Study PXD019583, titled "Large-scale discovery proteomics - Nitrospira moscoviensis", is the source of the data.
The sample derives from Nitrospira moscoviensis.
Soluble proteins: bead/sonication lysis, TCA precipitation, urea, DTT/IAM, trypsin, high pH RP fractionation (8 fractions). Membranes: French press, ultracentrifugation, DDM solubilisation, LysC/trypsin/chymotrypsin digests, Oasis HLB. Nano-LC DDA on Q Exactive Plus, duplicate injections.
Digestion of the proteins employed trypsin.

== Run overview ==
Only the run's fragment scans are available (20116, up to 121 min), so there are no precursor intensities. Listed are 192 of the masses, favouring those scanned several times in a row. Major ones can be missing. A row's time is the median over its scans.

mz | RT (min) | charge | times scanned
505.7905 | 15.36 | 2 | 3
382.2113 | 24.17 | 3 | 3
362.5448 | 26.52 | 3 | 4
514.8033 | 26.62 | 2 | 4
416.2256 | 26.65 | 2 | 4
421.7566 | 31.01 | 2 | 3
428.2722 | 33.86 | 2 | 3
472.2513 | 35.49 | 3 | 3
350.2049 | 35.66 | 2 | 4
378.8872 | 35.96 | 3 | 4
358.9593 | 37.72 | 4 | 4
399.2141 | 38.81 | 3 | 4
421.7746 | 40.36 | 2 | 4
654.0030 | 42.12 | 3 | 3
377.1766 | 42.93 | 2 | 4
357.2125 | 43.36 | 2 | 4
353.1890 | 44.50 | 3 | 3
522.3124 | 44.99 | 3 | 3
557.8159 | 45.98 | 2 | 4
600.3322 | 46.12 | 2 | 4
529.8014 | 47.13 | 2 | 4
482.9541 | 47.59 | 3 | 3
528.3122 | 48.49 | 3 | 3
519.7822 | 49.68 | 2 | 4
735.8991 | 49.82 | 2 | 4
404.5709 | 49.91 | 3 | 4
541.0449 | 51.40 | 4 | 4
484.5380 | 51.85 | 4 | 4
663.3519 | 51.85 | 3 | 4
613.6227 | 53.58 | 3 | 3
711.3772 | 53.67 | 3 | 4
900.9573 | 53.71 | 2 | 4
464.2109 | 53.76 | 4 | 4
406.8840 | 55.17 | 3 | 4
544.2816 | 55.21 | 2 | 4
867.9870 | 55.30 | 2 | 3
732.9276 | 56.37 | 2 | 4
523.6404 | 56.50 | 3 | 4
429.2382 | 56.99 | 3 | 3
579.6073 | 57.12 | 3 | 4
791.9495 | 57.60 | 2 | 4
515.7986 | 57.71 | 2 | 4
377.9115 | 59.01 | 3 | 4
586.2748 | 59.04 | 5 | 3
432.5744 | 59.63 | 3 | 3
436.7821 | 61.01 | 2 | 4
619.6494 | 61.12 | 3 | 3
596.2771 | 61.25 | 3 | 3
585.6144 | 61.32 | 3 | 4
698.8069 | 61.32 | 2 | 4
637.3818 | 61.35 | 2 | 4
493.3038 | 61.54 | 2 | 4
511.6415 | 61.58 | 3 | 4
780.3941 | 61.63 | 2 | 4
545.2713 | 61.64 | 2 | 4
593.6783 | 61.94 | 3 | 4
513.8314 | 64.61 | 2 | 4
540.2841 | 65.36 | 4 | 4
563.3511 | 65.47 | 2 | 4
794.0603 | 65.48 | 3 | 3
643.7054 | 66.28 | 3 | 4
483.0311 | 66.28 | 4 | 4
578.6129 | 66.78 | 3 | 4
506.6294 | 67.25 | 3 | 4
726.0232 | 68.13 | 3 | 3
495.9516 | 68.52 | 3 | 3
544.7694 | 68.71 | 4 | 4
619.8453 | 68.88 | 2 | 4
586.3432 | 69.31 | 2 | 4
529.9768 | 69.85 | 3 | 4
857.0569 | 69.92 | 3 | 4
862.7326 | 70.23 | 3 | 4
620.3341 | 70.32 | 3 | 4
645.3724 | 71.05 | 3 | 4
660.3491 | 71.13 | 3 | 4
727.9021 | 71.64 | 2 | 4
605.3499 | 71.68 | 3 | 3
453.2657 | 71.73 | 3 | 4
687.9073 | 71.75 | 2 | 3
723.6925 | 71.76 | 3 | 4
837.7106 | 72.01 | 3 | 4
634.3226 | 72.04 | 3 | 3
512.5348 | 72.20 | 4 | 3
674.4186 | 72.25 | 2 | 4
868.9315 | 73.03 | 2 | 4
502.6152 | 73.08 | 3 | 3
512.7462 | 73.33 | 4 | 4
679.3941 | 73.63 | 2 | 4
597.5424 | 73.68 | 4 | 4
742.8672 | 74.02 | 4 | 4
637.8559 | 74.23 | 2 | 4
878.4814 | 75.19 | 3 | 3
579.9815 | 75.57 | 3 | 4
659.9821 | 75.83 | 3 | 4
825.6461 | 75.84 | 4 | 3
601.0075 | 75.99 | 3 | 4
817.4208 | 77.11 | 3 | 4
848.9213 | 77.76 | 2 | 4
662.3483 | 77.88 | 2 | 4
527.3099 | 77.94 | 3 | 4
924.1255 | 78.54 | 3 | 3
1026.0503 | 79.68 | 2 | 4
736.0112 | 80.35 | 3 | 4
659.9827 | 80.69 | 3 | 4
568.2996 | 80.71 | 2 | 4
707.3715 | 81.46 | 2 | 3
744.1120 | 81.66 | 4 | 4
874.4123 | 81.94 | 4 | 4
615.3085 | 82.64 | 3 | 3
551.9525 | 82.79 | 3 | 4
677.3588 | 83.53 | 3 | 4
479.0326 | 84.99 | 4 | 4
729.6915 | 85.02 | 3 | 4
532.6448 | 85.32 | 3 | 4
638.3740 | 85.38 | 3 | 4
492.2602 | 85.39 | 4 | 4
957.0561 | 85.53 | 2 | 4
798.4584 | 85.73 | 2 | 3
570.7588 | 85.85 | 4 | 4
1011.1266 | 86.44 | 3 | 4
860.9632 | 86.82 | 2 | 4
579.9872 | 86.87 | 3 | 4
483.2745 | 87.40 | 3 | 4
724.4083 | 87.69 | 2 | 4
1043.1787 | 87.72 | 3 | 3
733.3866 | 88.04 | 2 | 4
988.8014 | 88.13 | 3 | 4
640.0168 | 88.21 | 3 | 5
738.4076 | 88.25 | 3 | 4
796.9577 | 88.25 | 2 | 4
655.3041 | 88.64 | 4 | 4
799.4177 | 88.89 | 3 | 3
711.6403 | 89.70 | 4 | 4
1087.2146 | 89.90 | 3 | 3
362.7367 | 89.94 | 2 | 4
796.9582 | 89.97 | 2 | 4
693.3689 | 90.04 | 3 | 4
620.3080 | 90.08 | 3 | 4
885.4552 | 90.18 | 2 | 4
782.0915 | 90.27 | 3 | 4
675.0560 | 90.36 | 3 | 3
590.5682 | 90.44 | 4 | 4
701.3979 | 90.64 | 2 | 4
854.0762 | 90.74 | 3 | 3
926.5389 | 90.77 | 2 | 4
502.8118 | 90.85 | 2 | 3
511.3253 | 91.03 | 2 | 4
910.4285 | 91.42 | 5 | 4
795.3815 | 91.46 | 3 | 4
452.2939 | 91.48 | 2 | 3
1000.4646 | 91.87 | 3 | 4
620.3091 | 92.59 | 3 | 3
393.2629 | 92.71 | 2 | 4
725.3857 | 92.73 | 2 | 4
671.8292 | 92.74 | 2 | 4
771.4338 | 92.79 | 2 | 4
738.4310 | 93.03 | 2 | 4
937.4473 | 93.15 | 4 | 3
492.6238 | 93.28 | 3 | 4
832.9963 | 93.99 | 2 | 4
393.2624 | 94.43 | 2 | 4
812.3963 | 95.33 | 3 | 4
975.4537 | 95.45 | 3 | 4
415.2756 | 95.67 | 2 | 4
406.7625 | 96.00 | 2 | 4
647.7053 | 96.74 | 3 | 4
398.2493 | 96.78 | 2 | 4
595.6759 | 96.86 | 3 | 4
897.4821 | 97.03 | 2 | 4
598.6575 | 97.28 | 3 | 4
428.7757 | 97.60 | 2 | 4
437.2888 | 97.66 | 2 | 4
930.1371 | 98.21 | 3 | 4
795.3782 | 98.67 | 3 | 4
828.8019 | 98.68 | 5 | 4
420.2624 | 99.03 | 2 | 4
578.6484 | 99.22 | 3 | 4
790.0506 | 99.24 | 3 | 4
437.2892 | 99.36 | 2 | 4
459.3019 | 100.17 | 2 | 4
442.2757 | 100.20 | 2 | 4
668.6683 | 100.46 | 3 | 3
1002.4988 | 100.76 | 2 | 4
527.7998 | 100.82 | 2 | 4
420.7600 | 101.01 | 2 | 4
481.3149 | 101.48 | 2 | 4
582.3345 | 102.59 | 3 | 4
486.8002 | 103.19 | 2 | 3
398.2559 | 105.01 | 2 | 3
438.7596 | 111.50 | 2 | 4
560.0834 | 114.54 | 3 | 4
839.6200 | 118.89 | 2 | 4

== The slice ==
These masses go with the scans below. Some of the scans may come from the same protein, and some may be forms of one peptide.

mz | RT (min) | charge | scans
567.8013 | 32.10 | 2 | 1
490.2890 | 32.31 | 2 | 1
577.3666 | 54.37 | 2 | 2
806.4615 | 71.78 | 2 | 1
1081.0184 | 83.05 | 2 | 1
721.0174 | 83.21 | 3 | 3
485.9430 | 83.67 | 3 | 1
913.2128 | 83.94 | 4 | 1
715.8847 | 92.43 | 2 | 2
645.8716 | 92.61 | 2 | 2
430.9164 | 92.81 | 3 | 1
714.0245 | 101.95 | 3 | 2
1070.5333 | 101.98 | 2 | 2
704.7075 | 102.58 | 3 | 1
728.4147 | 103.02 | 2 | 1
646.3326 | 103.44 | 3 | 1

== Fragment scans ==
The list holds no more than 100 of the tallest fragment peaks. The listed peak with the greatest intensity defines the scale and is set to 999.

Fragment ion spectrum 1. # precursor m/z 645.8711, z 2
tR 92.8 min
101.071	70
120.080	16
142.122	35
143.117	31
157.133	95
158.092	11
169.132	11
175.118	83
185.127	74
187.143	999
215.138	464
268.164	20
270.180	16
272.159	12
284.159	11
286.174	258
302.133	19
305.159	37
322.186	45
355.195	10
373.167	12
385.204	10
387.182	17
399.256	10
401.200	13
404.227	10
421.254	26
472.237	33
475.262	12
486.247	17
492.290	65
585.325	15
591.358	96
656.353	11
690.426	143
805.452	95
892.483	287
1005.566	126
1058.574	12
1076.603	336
Ion assignments: 175.118 -> y1 +R, 322.186 -> y2 +F, 421.254 -> y3 +V, 492.290 -> y4 +A, 591.358 -> y5 +V, 690.426 -> y6 +V, 805.452 -> y7 +D, 892.483 -> y8 +S, 1005.566 -> y9 +L, 1076.603 -> y10 +A, 215.138 -> b2 +TI, 286.174 -> b3 +A, 399.256 -> b4 +L, 158.092 -> y1-NH3, 305.159 -> y2-NH3, 404.227 -> y3-NH3, 475.262 -> y4-NH3, 268.164 -> b3-H2O, 187.143 -> a2, 157.133 -> int. IA-CO, 185.127 -> int. IA, 270.180 -> int. VVA, 272.159 -> int. ALS, 302.133 -> int. SDV, 385.204 -> int. DVVA, 387.182 -> int. ALSD, 401.200 -> int. SDVV, 120.080 -> immonium F
Potential peptides:
#1 TIALSDVVAVFR | 0.99
Source protein: Uncharacterized protein (NITMOv2_2063, A0A0K2GC07)

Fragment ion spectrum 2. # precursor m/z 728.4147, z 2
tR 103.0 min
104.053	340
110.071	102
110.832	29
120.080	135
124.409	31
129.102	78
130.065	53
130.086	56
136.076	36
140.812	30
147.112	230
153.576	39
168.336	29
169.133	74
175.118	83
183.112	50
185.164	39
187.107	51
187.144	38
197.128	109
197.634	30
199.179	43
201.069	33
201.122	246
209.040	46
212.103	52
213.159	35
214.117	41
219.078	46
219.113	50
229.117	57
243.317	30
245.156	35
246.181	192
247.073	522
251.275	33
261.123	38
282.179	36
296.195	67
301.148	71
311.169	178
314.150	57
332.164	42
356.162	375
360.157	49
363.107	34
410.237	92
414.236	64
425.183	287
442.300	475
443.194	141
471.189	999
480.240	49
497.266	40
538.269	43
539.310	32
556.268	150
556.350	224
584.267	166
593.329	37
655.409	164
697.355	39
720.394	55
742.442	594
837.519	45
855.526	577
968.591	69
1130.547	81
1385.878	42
Ion assignments: 147.112 -> y1 +K, 246.181 -> y2 +V, 442.300 -> y4 +PV, 655.409 -> y6 +VN, 742.442 -> y7 +S, 855.526 -> y8 +L, 129.102 -> y1-H2O, 130.086 -> y1-NH3, 837.519 -> y8-H2O, 356.162 -> b3-NH3, 471.189 -> b4-NH3, 584.267 -> b5-NH3, 697.355 -> b6-NH3, 169.133 -> int. PV-CO, 183.112 -> int. LS-H2O, 187.107 -> int. SV, 197.128 -> int. PV, 201.122 -> int. LS, 212.103 -> int. NP, 214.117 -> int. VN, 219.078 -> int. MD-CO, 229.117 -> int. DI, 247.073 -> int. MD, 296.195 -> int. PVV, 301.148 -> int. SVN, 311.169 -> int. VNP, 360.157 -> int. LMD, 410.237 -> int. VNPV, 414.236 -> int. LSVN, 104.053 -> immonium M
Potential peptides:
#1 QLMDILSVNPVVK | 0.99
Source protein: Uncharacterized protein (NITMOv2_2063, A0A0K2GC07)

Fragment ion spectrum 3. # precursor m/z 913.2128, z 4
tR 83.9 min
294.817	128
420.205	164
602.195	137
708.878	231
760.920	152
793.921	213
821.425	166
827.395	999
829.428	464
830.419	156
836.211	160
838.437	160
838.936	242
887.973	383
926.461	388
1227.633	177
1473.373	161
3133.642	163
Ion assignments: -
Potential peptides: unassigned

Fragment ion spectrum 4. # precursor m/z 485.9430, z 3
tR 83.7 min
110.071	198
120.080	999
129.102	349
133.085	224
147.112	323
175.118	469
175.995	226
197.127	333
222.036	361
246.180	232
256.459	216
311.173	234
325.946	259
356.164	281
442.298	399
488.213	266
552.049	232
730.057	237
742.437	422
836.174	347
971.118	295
The same neutral mass as scan 2, in a different charge state, but 19 min earlier. The peaks in common include scan 2's y1, y2, y4 and y7.
Ion assignments: 147.112 -> y1 +K, 246.180 -> y2 +V, 442.298 -> y4 +PV, 742.437 -> y7 +SVN, 488.213 -> b4, 129.102 -> y1-H2O, 356.164 -> b3-NH3
Potential peptides:
#1 QLMDILSVNPVVK | 0.90
Source protein: Uncharacterized protein (NITMOv2_2063, A0A0K2GC07)

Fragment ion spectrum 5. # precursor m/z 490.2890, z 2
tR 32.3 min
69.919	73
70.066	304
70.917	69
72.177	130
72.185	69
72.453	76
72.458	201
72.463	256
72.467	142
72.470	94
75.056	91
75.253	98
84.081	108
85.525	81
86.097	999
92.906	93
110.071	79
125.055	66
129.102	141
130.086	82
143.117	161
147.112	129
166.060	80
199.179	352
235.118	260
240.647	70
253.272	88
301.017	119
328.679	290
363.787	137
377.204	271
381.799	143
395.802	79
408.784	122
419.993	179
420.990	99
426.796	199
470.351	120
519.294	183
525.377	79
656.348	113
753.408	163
Ion assignments: 147.112 -> y1 +K, 519.294 -> y4 +MQI, 656.348 -> y5 +H, 328.679 -> y5²⁺, 753.408 -> y6 +P, 377.204 -> y6²⁺, 129.102 -> y1-H2O, 130.086 -> y1-NH3, 199.179 -> a2, 235.118 -> int. PH, 70.066 -> immonium P, 84.081 -> immonium K-NH3, 86.097 -> immonium L/I, 110.071 -> immonium H
Potential peptides:
#1 LLPHMQIK | 0.99
Source protein: Putative Transcriptional regulator, Crp/Fnr family (NITMOv2_3277, A0A0K2GFD1)

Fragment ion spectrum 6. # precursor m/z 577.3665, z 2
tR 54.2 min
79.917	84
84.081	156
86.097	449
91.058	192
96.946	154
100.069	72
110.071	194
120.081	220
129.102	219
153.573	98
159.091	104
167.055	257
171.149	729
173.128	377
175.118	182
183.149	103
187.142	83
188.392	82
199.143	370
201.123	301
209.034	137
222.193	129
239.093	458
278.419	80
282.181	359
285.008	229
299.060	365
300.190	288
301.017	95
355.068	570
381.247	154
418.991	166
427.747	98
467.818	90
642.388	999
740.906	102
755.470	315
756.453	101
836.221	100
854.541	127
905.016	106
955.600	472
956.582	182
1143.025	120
Ion assignments: 175.118 -> y1 +R, 642.388 -> y6, 755.470 -> y7 +L, 854.541 -> y8 +V, 955.600 -> y9 +T, 199.143 -> b2 +VV, 300.190 -> b3 +T, 282.181 -> b3-H2O, 381.247 -> b4-H2O, 171.149 -> a2, 173.128 -> int. VT-CO, 201.123 -> int. VT, 86.097 -> immonium L/I
Potential peptides:
#1 VVTVLPGTVIR | 0.99
Source protein: Putative Transcriptional regulator, Crp/Fnr family (NITMOv2_3277, A0A0K2GFD1)

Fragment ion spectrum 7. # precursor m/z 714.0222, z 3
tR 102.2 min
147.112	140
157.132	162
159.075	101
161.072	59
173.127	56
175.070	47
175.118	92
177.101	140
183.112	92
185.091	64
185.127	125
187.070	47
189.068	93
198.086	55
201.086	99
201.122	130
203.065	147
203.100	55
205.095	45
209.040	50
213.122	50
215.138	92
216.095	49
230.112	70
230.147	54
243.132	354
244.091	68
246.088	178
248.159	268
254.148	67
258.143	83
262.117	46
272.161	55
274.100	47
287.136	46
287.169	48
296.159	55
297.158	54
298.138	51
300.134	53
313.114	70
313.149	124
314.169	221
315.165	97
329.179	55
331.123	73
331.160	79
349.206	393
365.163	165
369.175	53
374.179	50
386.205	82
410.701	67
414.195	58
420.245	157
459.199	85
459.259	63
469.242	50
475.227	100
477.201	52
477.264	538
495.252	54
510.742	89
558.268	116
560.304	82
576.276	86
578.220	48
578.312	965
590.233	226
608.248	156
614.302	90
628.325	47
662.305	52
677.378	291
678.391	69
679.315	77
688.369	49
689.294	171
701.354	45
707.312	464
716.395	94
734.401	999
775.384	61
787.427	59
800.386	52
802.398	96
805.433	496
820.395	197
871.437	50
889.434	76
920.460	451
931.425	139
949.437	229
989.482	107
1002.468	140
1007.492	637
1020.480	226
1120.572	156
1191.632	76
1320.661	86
Ion assignments: 147.112 -> y1 +K, 248.159 -> y2 +T, 349.206 -> y3 +T, 420.245 -> y4 +A, 477.264 -> y5 +G, 578.312 -> y6 +T, 677.378 -> y7 +V, 734.401 -> y8 +G, 805.433 -> y9 +A, 920.460 -> y10 +D, 1007.492 -> y11 +S, 1120.572 -> y12 +L, 1191.632 -> y13 +A, 1320.661 -> y14 +E, 189.068 -> b2 +MG, 246.088 -> b3 +G, 608.248 -> b7, 707.312 -> b8 +V, 820.395 -> b9 +L, 949.437 -> b10 +E, 1020.480 -> b11 +A, 230.147 -> y2-H2O, 459.259 -> y5-H2O, 560.304 -> y6-H2O, 716.395 -> y8-H2O, 787.427 -> y9-H2O, 989.482 -> y11-H2O, 495.252 -> y11-H2O²⁺, 590.233 -> b7-H2O, 689.294 -> b8-H2O, 802.398 -> b9-H2O, 931.425 -> b10-H2O, 1002.468 -> b11-H2O, 161.072 -> a2, 679.315 -> a8, 157.132 -> int. AL-CO, 159.075 -> int. SA, 173.127 -> int. LS-CO, 175.070 -> int. SD-CO, 177.101 -> int. GF-CO, 183.112 -> int. LS-H2O, 185.091 -> int. TT-H2O, 185.127 -> int. AL, 187.070 -> int. DA, 198.086 -> int. GSA-H2O, 201.086 -> int. EA, 201.122 -> int. LS, 203.065 -> int. SD, 203.100 -> int. TT, 205.095 -> int. GF, 215.138 -> int. LE-CO, 216.095 -> int. GSA, 230.112 -> int. TGA, 243.132 -> int. LE, 244.091 -> int. DAG, 254.148 -> int. ALS-H2O, 258.143 -> int. SAV, 262.117 -> int. GGF, 272.161 -> int. ALS, 274.100 -> int. SDA, 296.159 -> int. LEA-H2O, 314.169 -> int. LEA, 315.165 -> int. GSAV, 329.179 -> int. AGVT, 331.123 -> int. SDAG, 331.160 -> int. TGAT
Potential peptides:
#1 MGGFGSAVLEALSDAGVTGATTK | 0.99
Source protein: 1-deoxy-D-xylulose-5-phosphate synthase (dxs, A0A0K2G973)

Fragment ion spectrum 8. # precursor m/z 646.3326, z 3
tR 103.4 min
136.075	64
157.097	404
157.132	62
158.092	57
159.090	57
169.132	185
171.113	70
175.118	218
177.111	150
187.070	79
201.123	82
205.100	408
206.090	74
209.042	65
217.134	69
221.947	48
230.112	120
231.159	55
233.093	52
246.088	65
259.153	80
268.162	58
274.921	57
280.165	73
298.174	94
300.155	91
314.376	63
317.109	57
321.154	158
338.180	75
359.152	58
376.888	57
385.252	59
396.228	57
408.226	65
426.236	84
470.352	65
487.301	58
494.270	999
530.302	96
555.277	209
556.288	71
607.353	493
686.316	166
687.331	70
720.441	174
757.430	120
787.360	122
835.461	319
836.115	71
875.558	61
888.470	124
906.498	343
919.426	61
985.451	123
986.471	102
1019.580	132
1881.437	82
Ion assignments: 175.118 -> y1 +R, 338.180 -> y2 +Y, 494.270 -> y4 +GV, 607.353 -> y5 +L, 720.441 -> y6 +I, 835.461 -> y7 +D, 906.498 -> y8 +A, 1019.580 -> y9 +L, 233.093 -> b2 +TM, 787.360 -> b7, 158.092 -> y1-NH3, 321.154 -> y2-NH3, 205.100 -> a2, 157.097 -> int. GV, 171.113 -> int. LG, 187.070 -> int. AD, 201.123 -> int. VT, 230.112 -> int. TQ, 280.165 -> int. PVT-H2O, 298.174 -> int. PVT, 300.155 -> int. LAD, 359.152 -> int. TQE, 555.277 -> int. PVTQE, 686.316 -> int. PVTQEM, 136.075 -> immonium Y
Potential peptides:
#1 TMPVTQEMLADILGVYR | 0.99
Source protein: Putative Transcriptional regulator, Crp/Fnr family (NITMOv2_3277, A0A0K2GFD1)

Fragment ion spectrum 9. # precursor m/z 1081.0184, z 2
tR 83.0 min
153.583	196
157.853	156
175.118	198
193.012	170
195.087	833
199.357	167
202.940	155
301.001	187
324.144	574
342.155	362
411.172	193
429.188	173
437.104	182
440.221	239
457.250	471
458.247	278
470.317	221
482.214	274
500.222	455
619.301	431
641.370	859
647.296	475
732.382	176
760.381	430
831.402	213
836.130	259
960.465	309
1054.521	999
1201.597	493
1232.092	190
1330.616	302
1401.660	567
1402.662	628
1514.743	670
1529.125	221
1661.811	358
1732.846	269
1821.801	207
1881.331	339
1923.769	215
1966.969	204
Ion assignments: 175.118 -> y1 +R, 457.250 -> y4 +PNA, 641.370 -> y6 +LA, 1054.521 -> y10, 1201.597 -> y11 +F, 1330.616 -> y12 +E, 1401.660 -> y13 +A, 1514.743 -> y14 +L, 1661.811 -> y15 +F, 1732.846 -> y16 +A, 1966.969 -> y18 +FS, 195.087 -> b2 +HG, 342.155 -> b3 +F, 429.188 -> b4 +S, 500.222 -> b5 +A, 647.296 -> b6 +F, 760.381 -> b7 +L, 831.402 -> b8 +A, 960.465 -> b9 +E, 440.221 -> y4-NH3, 324.144 -> b3-H2O, 411.172 -> b4-H2O, 482.214 -> b5-H2O, 732.382 -> a7, 1402.662 -> y13 iso1
Potential peptides:
#1 HGFSAFLAEFPNSDLAPNAR | 0.99
Source protein: Putative Tol-Pal system protein YbgF (Modular protein) (NITMOv2_3694, A0A0K2GGL8)

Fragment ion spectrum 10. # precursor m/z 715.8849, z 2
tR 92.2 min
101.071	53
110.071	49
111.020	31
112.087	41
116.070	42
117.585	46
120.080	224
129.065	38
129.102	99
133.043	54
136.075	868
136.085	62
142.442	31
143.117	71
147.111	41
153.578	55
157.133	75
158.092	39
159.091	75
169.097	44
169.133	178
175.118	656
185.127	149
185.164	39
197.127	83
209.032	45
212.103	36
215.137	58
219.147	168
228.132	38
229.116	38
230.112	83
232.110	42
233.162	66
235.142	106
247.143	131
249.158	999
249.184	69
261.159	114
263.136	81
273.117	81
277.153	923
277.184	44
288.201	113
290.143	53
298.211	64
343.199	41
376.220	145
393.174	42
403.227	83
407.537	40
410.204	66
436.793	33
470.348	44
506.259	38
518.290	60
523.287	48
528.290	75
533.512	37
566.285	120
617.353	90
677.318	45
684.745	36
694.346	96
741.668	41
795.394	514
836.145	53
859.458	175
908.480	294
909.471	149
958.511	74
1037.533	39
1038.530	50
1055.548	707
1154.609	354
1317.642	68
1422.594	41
Ion assignments: 175.118 -> y1 +R, 290.143 -> y2 +D, 403.227 -> y3 +L, 566.285 -> y4 +Y, 694.346 -> y5 +Q, 795.394 -> y6 +T, 908.480 -> y7 +L, 1055.548 -> y8 +F, 1154.609 -> y9 +V, 277.153 -> b2 +LY, 376.220 -> b3 +V, 523.287 -> b4 +F, 158.092 -> y1-NH3, 273.117 -> y2-NH3, 677.318 -> y5-NH3, 1037.533 -> y8-H2O, 249.158 -> a2, 197.127 -> int. LT-H2O, 212.103 -> int. TQ-H2O, 215.137 -> int. LT, 219.147 -> int. VF-CO, 229.116 -> int. LD, 230.112 -> int. TQ, 233.162 -> int. FL-CO, 235.142 -> int. YV-CO, 247.143 -> int. VF, 261.159 -> int. FL, 263.136 -> int. YV, 393.174 -> int. TQY, 410.204 -> int. YVF, 506.259 -> int. LTQY, 101.071 -> immonium Q, 112.087 -> immonium R-NH3, 120.080 -> immonium F, 136.075 -> immonium Y, 1038.530 -> y8-H2O iso1
Potential peptides:
#1 LYVFLTQYLDR | 0.99
Source protein: Uncharacterized protein (NITMOv2_2063, A0A0K2GC07)

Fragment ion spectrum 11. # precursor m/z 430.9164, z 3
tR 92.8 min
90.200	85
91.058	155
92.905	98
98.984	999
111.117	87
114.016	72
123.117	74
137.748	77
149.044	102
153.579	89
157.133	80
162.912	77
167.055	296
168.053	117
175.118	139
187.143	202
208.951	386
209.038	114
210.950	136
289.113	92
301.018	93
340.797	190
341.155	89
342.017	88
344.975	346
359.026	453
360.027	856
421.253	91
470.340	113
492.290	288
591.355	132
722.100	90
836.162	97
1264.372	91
The same neutral mass as scan 1, at another charge and at about the same time. Shared peaks include that scan's y1, y3, y4 and y5.
Ion assignments: 175.118 -> y1 +R, 421.253 -> y3 +VF, 492.290 -> y4 +A, 591.355 -> y5 +V, 187.143 -> a2
Potential peptides:
#1 TIALSDVVAVFR | 0.90
Source protein: Uncharacterized protein (NITMOv2_2063, A0A0K2GC07)

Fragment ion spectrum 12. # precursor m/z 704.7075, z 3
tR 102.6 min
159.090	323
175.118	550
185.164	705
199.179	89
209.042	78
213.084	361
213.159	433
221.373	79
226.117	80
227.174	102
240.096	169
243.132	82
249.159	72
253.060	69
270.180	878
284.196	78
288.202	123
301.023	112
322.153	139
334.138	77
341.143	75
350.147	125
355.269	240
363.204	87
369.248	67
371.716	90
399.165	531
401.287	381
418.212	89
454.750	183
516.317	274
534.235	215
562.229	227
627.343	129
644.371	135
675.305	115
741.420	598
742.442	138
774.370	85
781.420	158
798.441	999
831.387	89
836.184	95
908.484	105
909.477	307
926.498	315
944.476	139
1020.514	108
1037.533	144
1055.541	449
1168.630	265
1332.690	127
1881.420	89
Ion assignments: 175.118 -> y1 +R, 288.202 -> y2 +L, 401.287 -> y3 +L, 516.317 -> y4 +D, 644.371 -> y5 +Q, 741.420 -> y6 +P, 798.441 -> y7 +G, 926.498 -> y8 +Q, 1055.541 -> y9 +E, 1168.630 -> y10 +I, 213.159 -> b2 +VL, 270.180 -> b3 +G, 781.420 -> b7, 944.476 -> b8 +Y, 627.343 -> y5-NH3, 908.484 -> y8-H2O, 909.477 -> y8-NH3, 454.750 -> y8-H2O²⁺, 1037.533 -> y9-H2O, 185.164 -> a2, 199.179 -> int. LL-CO, 213.084 -> int. PD, 226.117 -> int. PQ, 227.174 -> int. LL, 243.132 -> int. IE, 284.196 -> int. LGL, 322.153 -> int. WY-CO, 341.143 -> int. PQD, 350.147 -> int. WY, 399.165 -> int. PDW, 562.229 -> int. PDWY, 159.090 -> immonium W
Potential peptides:
#1 VLGLPDWYIEQGPQDLLR | 0.99
Source protein: 1-deoxy-D-xylulose-5-phosphate synthase (dxs, A0A0K2G973)

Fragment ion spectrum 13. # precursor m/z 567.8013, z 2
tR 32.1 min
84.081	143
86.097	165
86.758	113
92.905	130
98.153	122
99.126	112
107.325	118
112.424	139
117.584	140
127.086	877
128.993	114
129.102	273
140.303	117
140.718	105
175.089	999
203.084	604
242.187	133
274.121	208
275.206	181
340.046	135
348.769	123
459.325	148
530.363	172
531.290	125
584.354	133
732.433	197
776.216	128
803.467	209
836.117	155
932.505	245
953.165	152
Ion assignments: 275.206 -> y2 +KK, 459.325 -> y4 +AL, 530.363 -> y5 +A, 732.433 -> y7 +AM, 803.467 -> y8 +A, 932.505 -> y9 +E, 203.084 -> b2 +AM, 129.102 -> y1-H2O, 175.089 -> a2, 242.187 -> int. LK, 274.121 -> int. AAM, 84.081 -> immonium K-NH3, 86.097 -> immonium L/I
Potential peptides:
#1 AMEAAMAALKK | 0.99
Source protein: Putative Tol-Pal system protein YbgF (Modular protein) (NITMOv2_3694, A0A0K2GGL8)

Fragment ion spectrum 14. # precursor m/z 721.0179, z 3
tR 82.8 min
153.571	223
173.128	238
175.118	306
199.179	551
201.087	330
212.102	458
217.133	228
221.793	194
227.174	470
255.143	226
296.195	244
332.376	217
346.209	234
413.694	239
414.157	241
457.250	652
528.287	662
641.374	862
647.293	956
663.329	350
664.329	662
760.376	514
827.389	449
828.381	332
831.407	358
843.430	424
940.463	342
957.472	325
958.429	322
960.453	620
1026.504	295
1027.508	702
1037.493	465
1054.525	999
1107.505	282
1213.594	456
Same neutral mass as scan 9, in a different charge state and at about the same time. The peaks in common include scan 9's b6, b7, b8, b9, y1, y4, y6 and y10.
Ion assignments: 175.118 -> y1 +R, 457.250 -> y4 +PNA, 528.287 -> y5 +A, 641.374 -> y6 +L, 843.430 -> y8 +SD, 957.472 -> y9 +N, 1054.525 -> y10 +P, 647.293 -> b6, 760.376 -> b7 +L, 831.407 -> b8 +A, 960.453 -> b9 +E, 1037.493 -> y10-NH3, 201.087 -> int. AE, 212.102 -> int. PN
Potential peptides:
#1 HGFSAFLAEFPNSDLAPNAR | 0.99
Source protein: Putative Tol-Pal system protein YbgF (Modular protein) (NITMOv2_3694, A0A0K2GGL8)

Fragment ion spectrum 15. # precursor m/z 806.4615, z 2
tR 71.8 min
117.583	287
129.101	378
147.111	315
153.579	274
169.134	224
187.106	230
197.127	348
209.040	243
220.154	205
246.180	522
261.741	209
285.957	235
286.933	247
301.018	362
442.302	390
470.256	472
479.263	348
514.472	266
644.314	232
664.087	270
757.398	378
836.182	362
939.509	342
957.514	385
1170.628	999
Against scan 2, this peptide measures about 156.09 Da heavier. The peaks in common include that scan's y1, y2 and y4.
Ion assignments: 147.111 -> y1 +K, 246.180 -> y2 +V, 442.302 -> y4 +PV, 644.314 -> b5, 757.398 -> b6 +I, 957.514 -> b8 +LS, 479.263 -> b8²⁺, 1170.628 -> b10 +VN, 129.101 -> y1-H2O, 939.509 -> b8-H2O, 470.256 -> b8-H2O²⁺, 169.134 -> int. PV-CO, 187.106 -> int. SV, 197.127 -> int. PV
Potential peptides:
#1 RQLMDILSVNPVVK | 0.90
Source protein: Uncharacterized protein (NITMOv2_2063, A0A0K2GC07)

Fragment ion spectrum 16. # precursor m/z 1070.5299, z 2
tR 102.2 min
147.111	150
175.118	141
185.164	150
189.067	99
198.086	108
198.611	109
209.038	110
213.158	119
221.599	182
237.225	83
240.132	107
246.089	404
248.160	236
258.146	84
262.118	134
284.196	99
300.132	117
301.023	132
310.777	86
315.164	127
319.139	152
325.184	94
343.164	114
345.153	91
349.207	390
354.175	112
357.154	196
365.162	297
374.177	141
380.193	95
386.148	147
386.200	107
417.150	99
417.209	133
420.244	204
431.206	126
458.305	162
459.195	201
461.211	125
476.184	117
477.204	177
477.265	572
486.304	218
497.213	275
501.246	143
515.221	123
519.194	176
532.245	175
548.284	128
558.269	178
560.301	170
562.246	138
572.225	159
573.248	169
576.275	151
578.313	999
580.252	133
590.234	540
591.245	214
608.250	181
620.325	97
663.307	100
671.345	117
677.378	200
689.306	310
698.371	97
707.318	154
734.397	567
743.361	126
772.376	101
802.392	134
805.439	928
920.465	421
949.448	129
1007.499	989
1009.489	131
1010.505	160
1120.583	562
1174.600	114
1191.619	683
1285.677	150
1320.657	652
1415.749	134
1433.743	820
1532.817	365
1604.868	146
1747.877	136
Same neutral mass as scan 7, in a different charge state and at about the same time. Recurring here: that scan's y7, y8, y9, y10, y11, y12, y13 and y14.
Ion assignments: 147.111 -> y1 +K, 248.160 -> y2 +T, 349.207 -> y3 +T, 420.244 -> y4 +A, 477.265 -> y5 +G, 578.313 -> y6 +T, 677.378 -> y7 +V, 734.397 -> y8 +G, 805.439 -> y9 +A, 920.465 -> y10 +D, 1007.499 -> y11 +S, 1120.583 -> y12 +L, 1191.619 -> y13 +A, 1320.657 -> y14 +E, 1433.743 -> y15 +L, 1532.817 -> y16 +V, 189.067 -> b2 +MG, 246.089 -> b3 +G, 608.250 -> b7, 707.318 -> b8 +V, 949.448 -> b10 +LE, 560.301 -> y6-H2O, 1174.600 -> y13-NH3, 1415.749 -> y15-H2O, 519.194 -> b6-H2O, 590.234 -> b7-H2O, 689.306 -> b8-H2O, 802.392 -> b9-H2O, 580.252 -> a7, 185.164 -> int. VL-CO, 213.158 -> int. VL, 240.132 -> int. SAV-H2O, 258.146 -> int. SAV, 262.118 -> int. GGF, 284.196 -> int. AVL, 315.164 -> int. GSAV, 319.139 -> int. GGFG
Potential peptides:
#1 MGGFGSAVLEALSDAGVTGATTK | 0.99
Source protein: 1-deoxy-D-xylulose-5-phosphate synthase (dxs, A0A0K2G973)

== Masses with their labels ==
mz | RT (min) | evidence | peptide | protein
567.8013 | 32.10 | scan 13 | AMEAAMAALKK | Putative Tol-Pal system protein YbgF (Modular protein) (A0A0K2GGL8)
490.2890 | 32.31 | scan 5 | LLPHMQIK | Putative Transcriptional regulator, Crp/Fnr family (A0A0K2GFD1)
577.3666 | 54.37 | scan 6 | VVTVLPGTVIR | Putative Transcriptional regulator, Crp/Fnr family (A0A0K2GFD1)
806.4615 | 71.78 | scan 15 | RQLMDILSVNPVVK | Uncharacterized protein (A0A0K2GC07)
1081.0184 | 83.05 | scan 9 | HGFSAFLAEFPNSDLAPNAR | Putative Tol-Pal system protein YbgF (Modular protein) (A0A0K2GGL8)
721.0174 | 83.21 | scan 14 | HGFSAFLAEFPNSDLAPNAR | Putative Tol-Pal system protein YbgF (Modular protein) (A0A0K2GGL8)
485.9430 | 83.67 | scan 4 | QLMDILSVNPVVK | Uncharacterized protein (A0A0K2GC07)
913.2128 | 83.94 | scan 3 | unknown | -
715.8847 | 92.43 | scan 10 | LYVFLTQYLDR | Uncharacterized protein (A0A0K2GC07)
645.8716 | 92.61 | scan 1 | TIALSDVVAVFR | Uncharacterized protein (A0A0K2GC07)
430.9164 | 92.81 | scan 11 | TIALSDVVAVFR | Uncharacterized protein (A0A0K2GC07)
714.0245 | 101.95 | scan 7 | MGGFGSAVLEALSDAGVTGATTK | dxs
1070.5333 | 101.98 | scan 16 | MGGFGSAVLEALSDAGVTGATTK | dxs
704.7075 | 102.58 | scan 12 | VLGLPDWYIEQGPQDLLR | dxs
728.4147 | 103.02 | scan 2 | QLMDILSVNPVVK | Uncharacterized protein (A0A0K2GC07)
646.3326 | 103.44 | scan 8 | TMPVTQEMLADILGVYR | Putative Transcriptional regulator, Crp/Fnr family (A0A0K2GFD1)

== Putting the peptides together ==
- Scans 1, 2, 4, 10, 11 and 15: 4 peptides of Uncharacterized protein (NITMOv2_2063, A0A0K2GC07). These scans cover residues 18-28, 52-65 and 107-118 of its 121 residues.
- Scans 5, 6 and 8: 3 peptides of Putative Transcriptional regulator, Crp/Fnr family (NITMOv2_3277, A0A0K2GFD1). These scans cover residues 25-32, 101-111 and 173-189 of its 238 residues.
- Scans 7, 12 and 16: 2 peptides of 1-deoxy-D-xylulose-5-phosphate synthase (dxs, A0A0K2G973). These scans cover residues 563-603 of its 648 residues.
- Scans 9, 13 and 14: 2 peptides of Putative Tol-Pal system protein YbgF (Modular protein) (NITMOv2_3694, A0A0K2GGL8). These scans cover residues 156-166 and 426-445 of its 529 residues.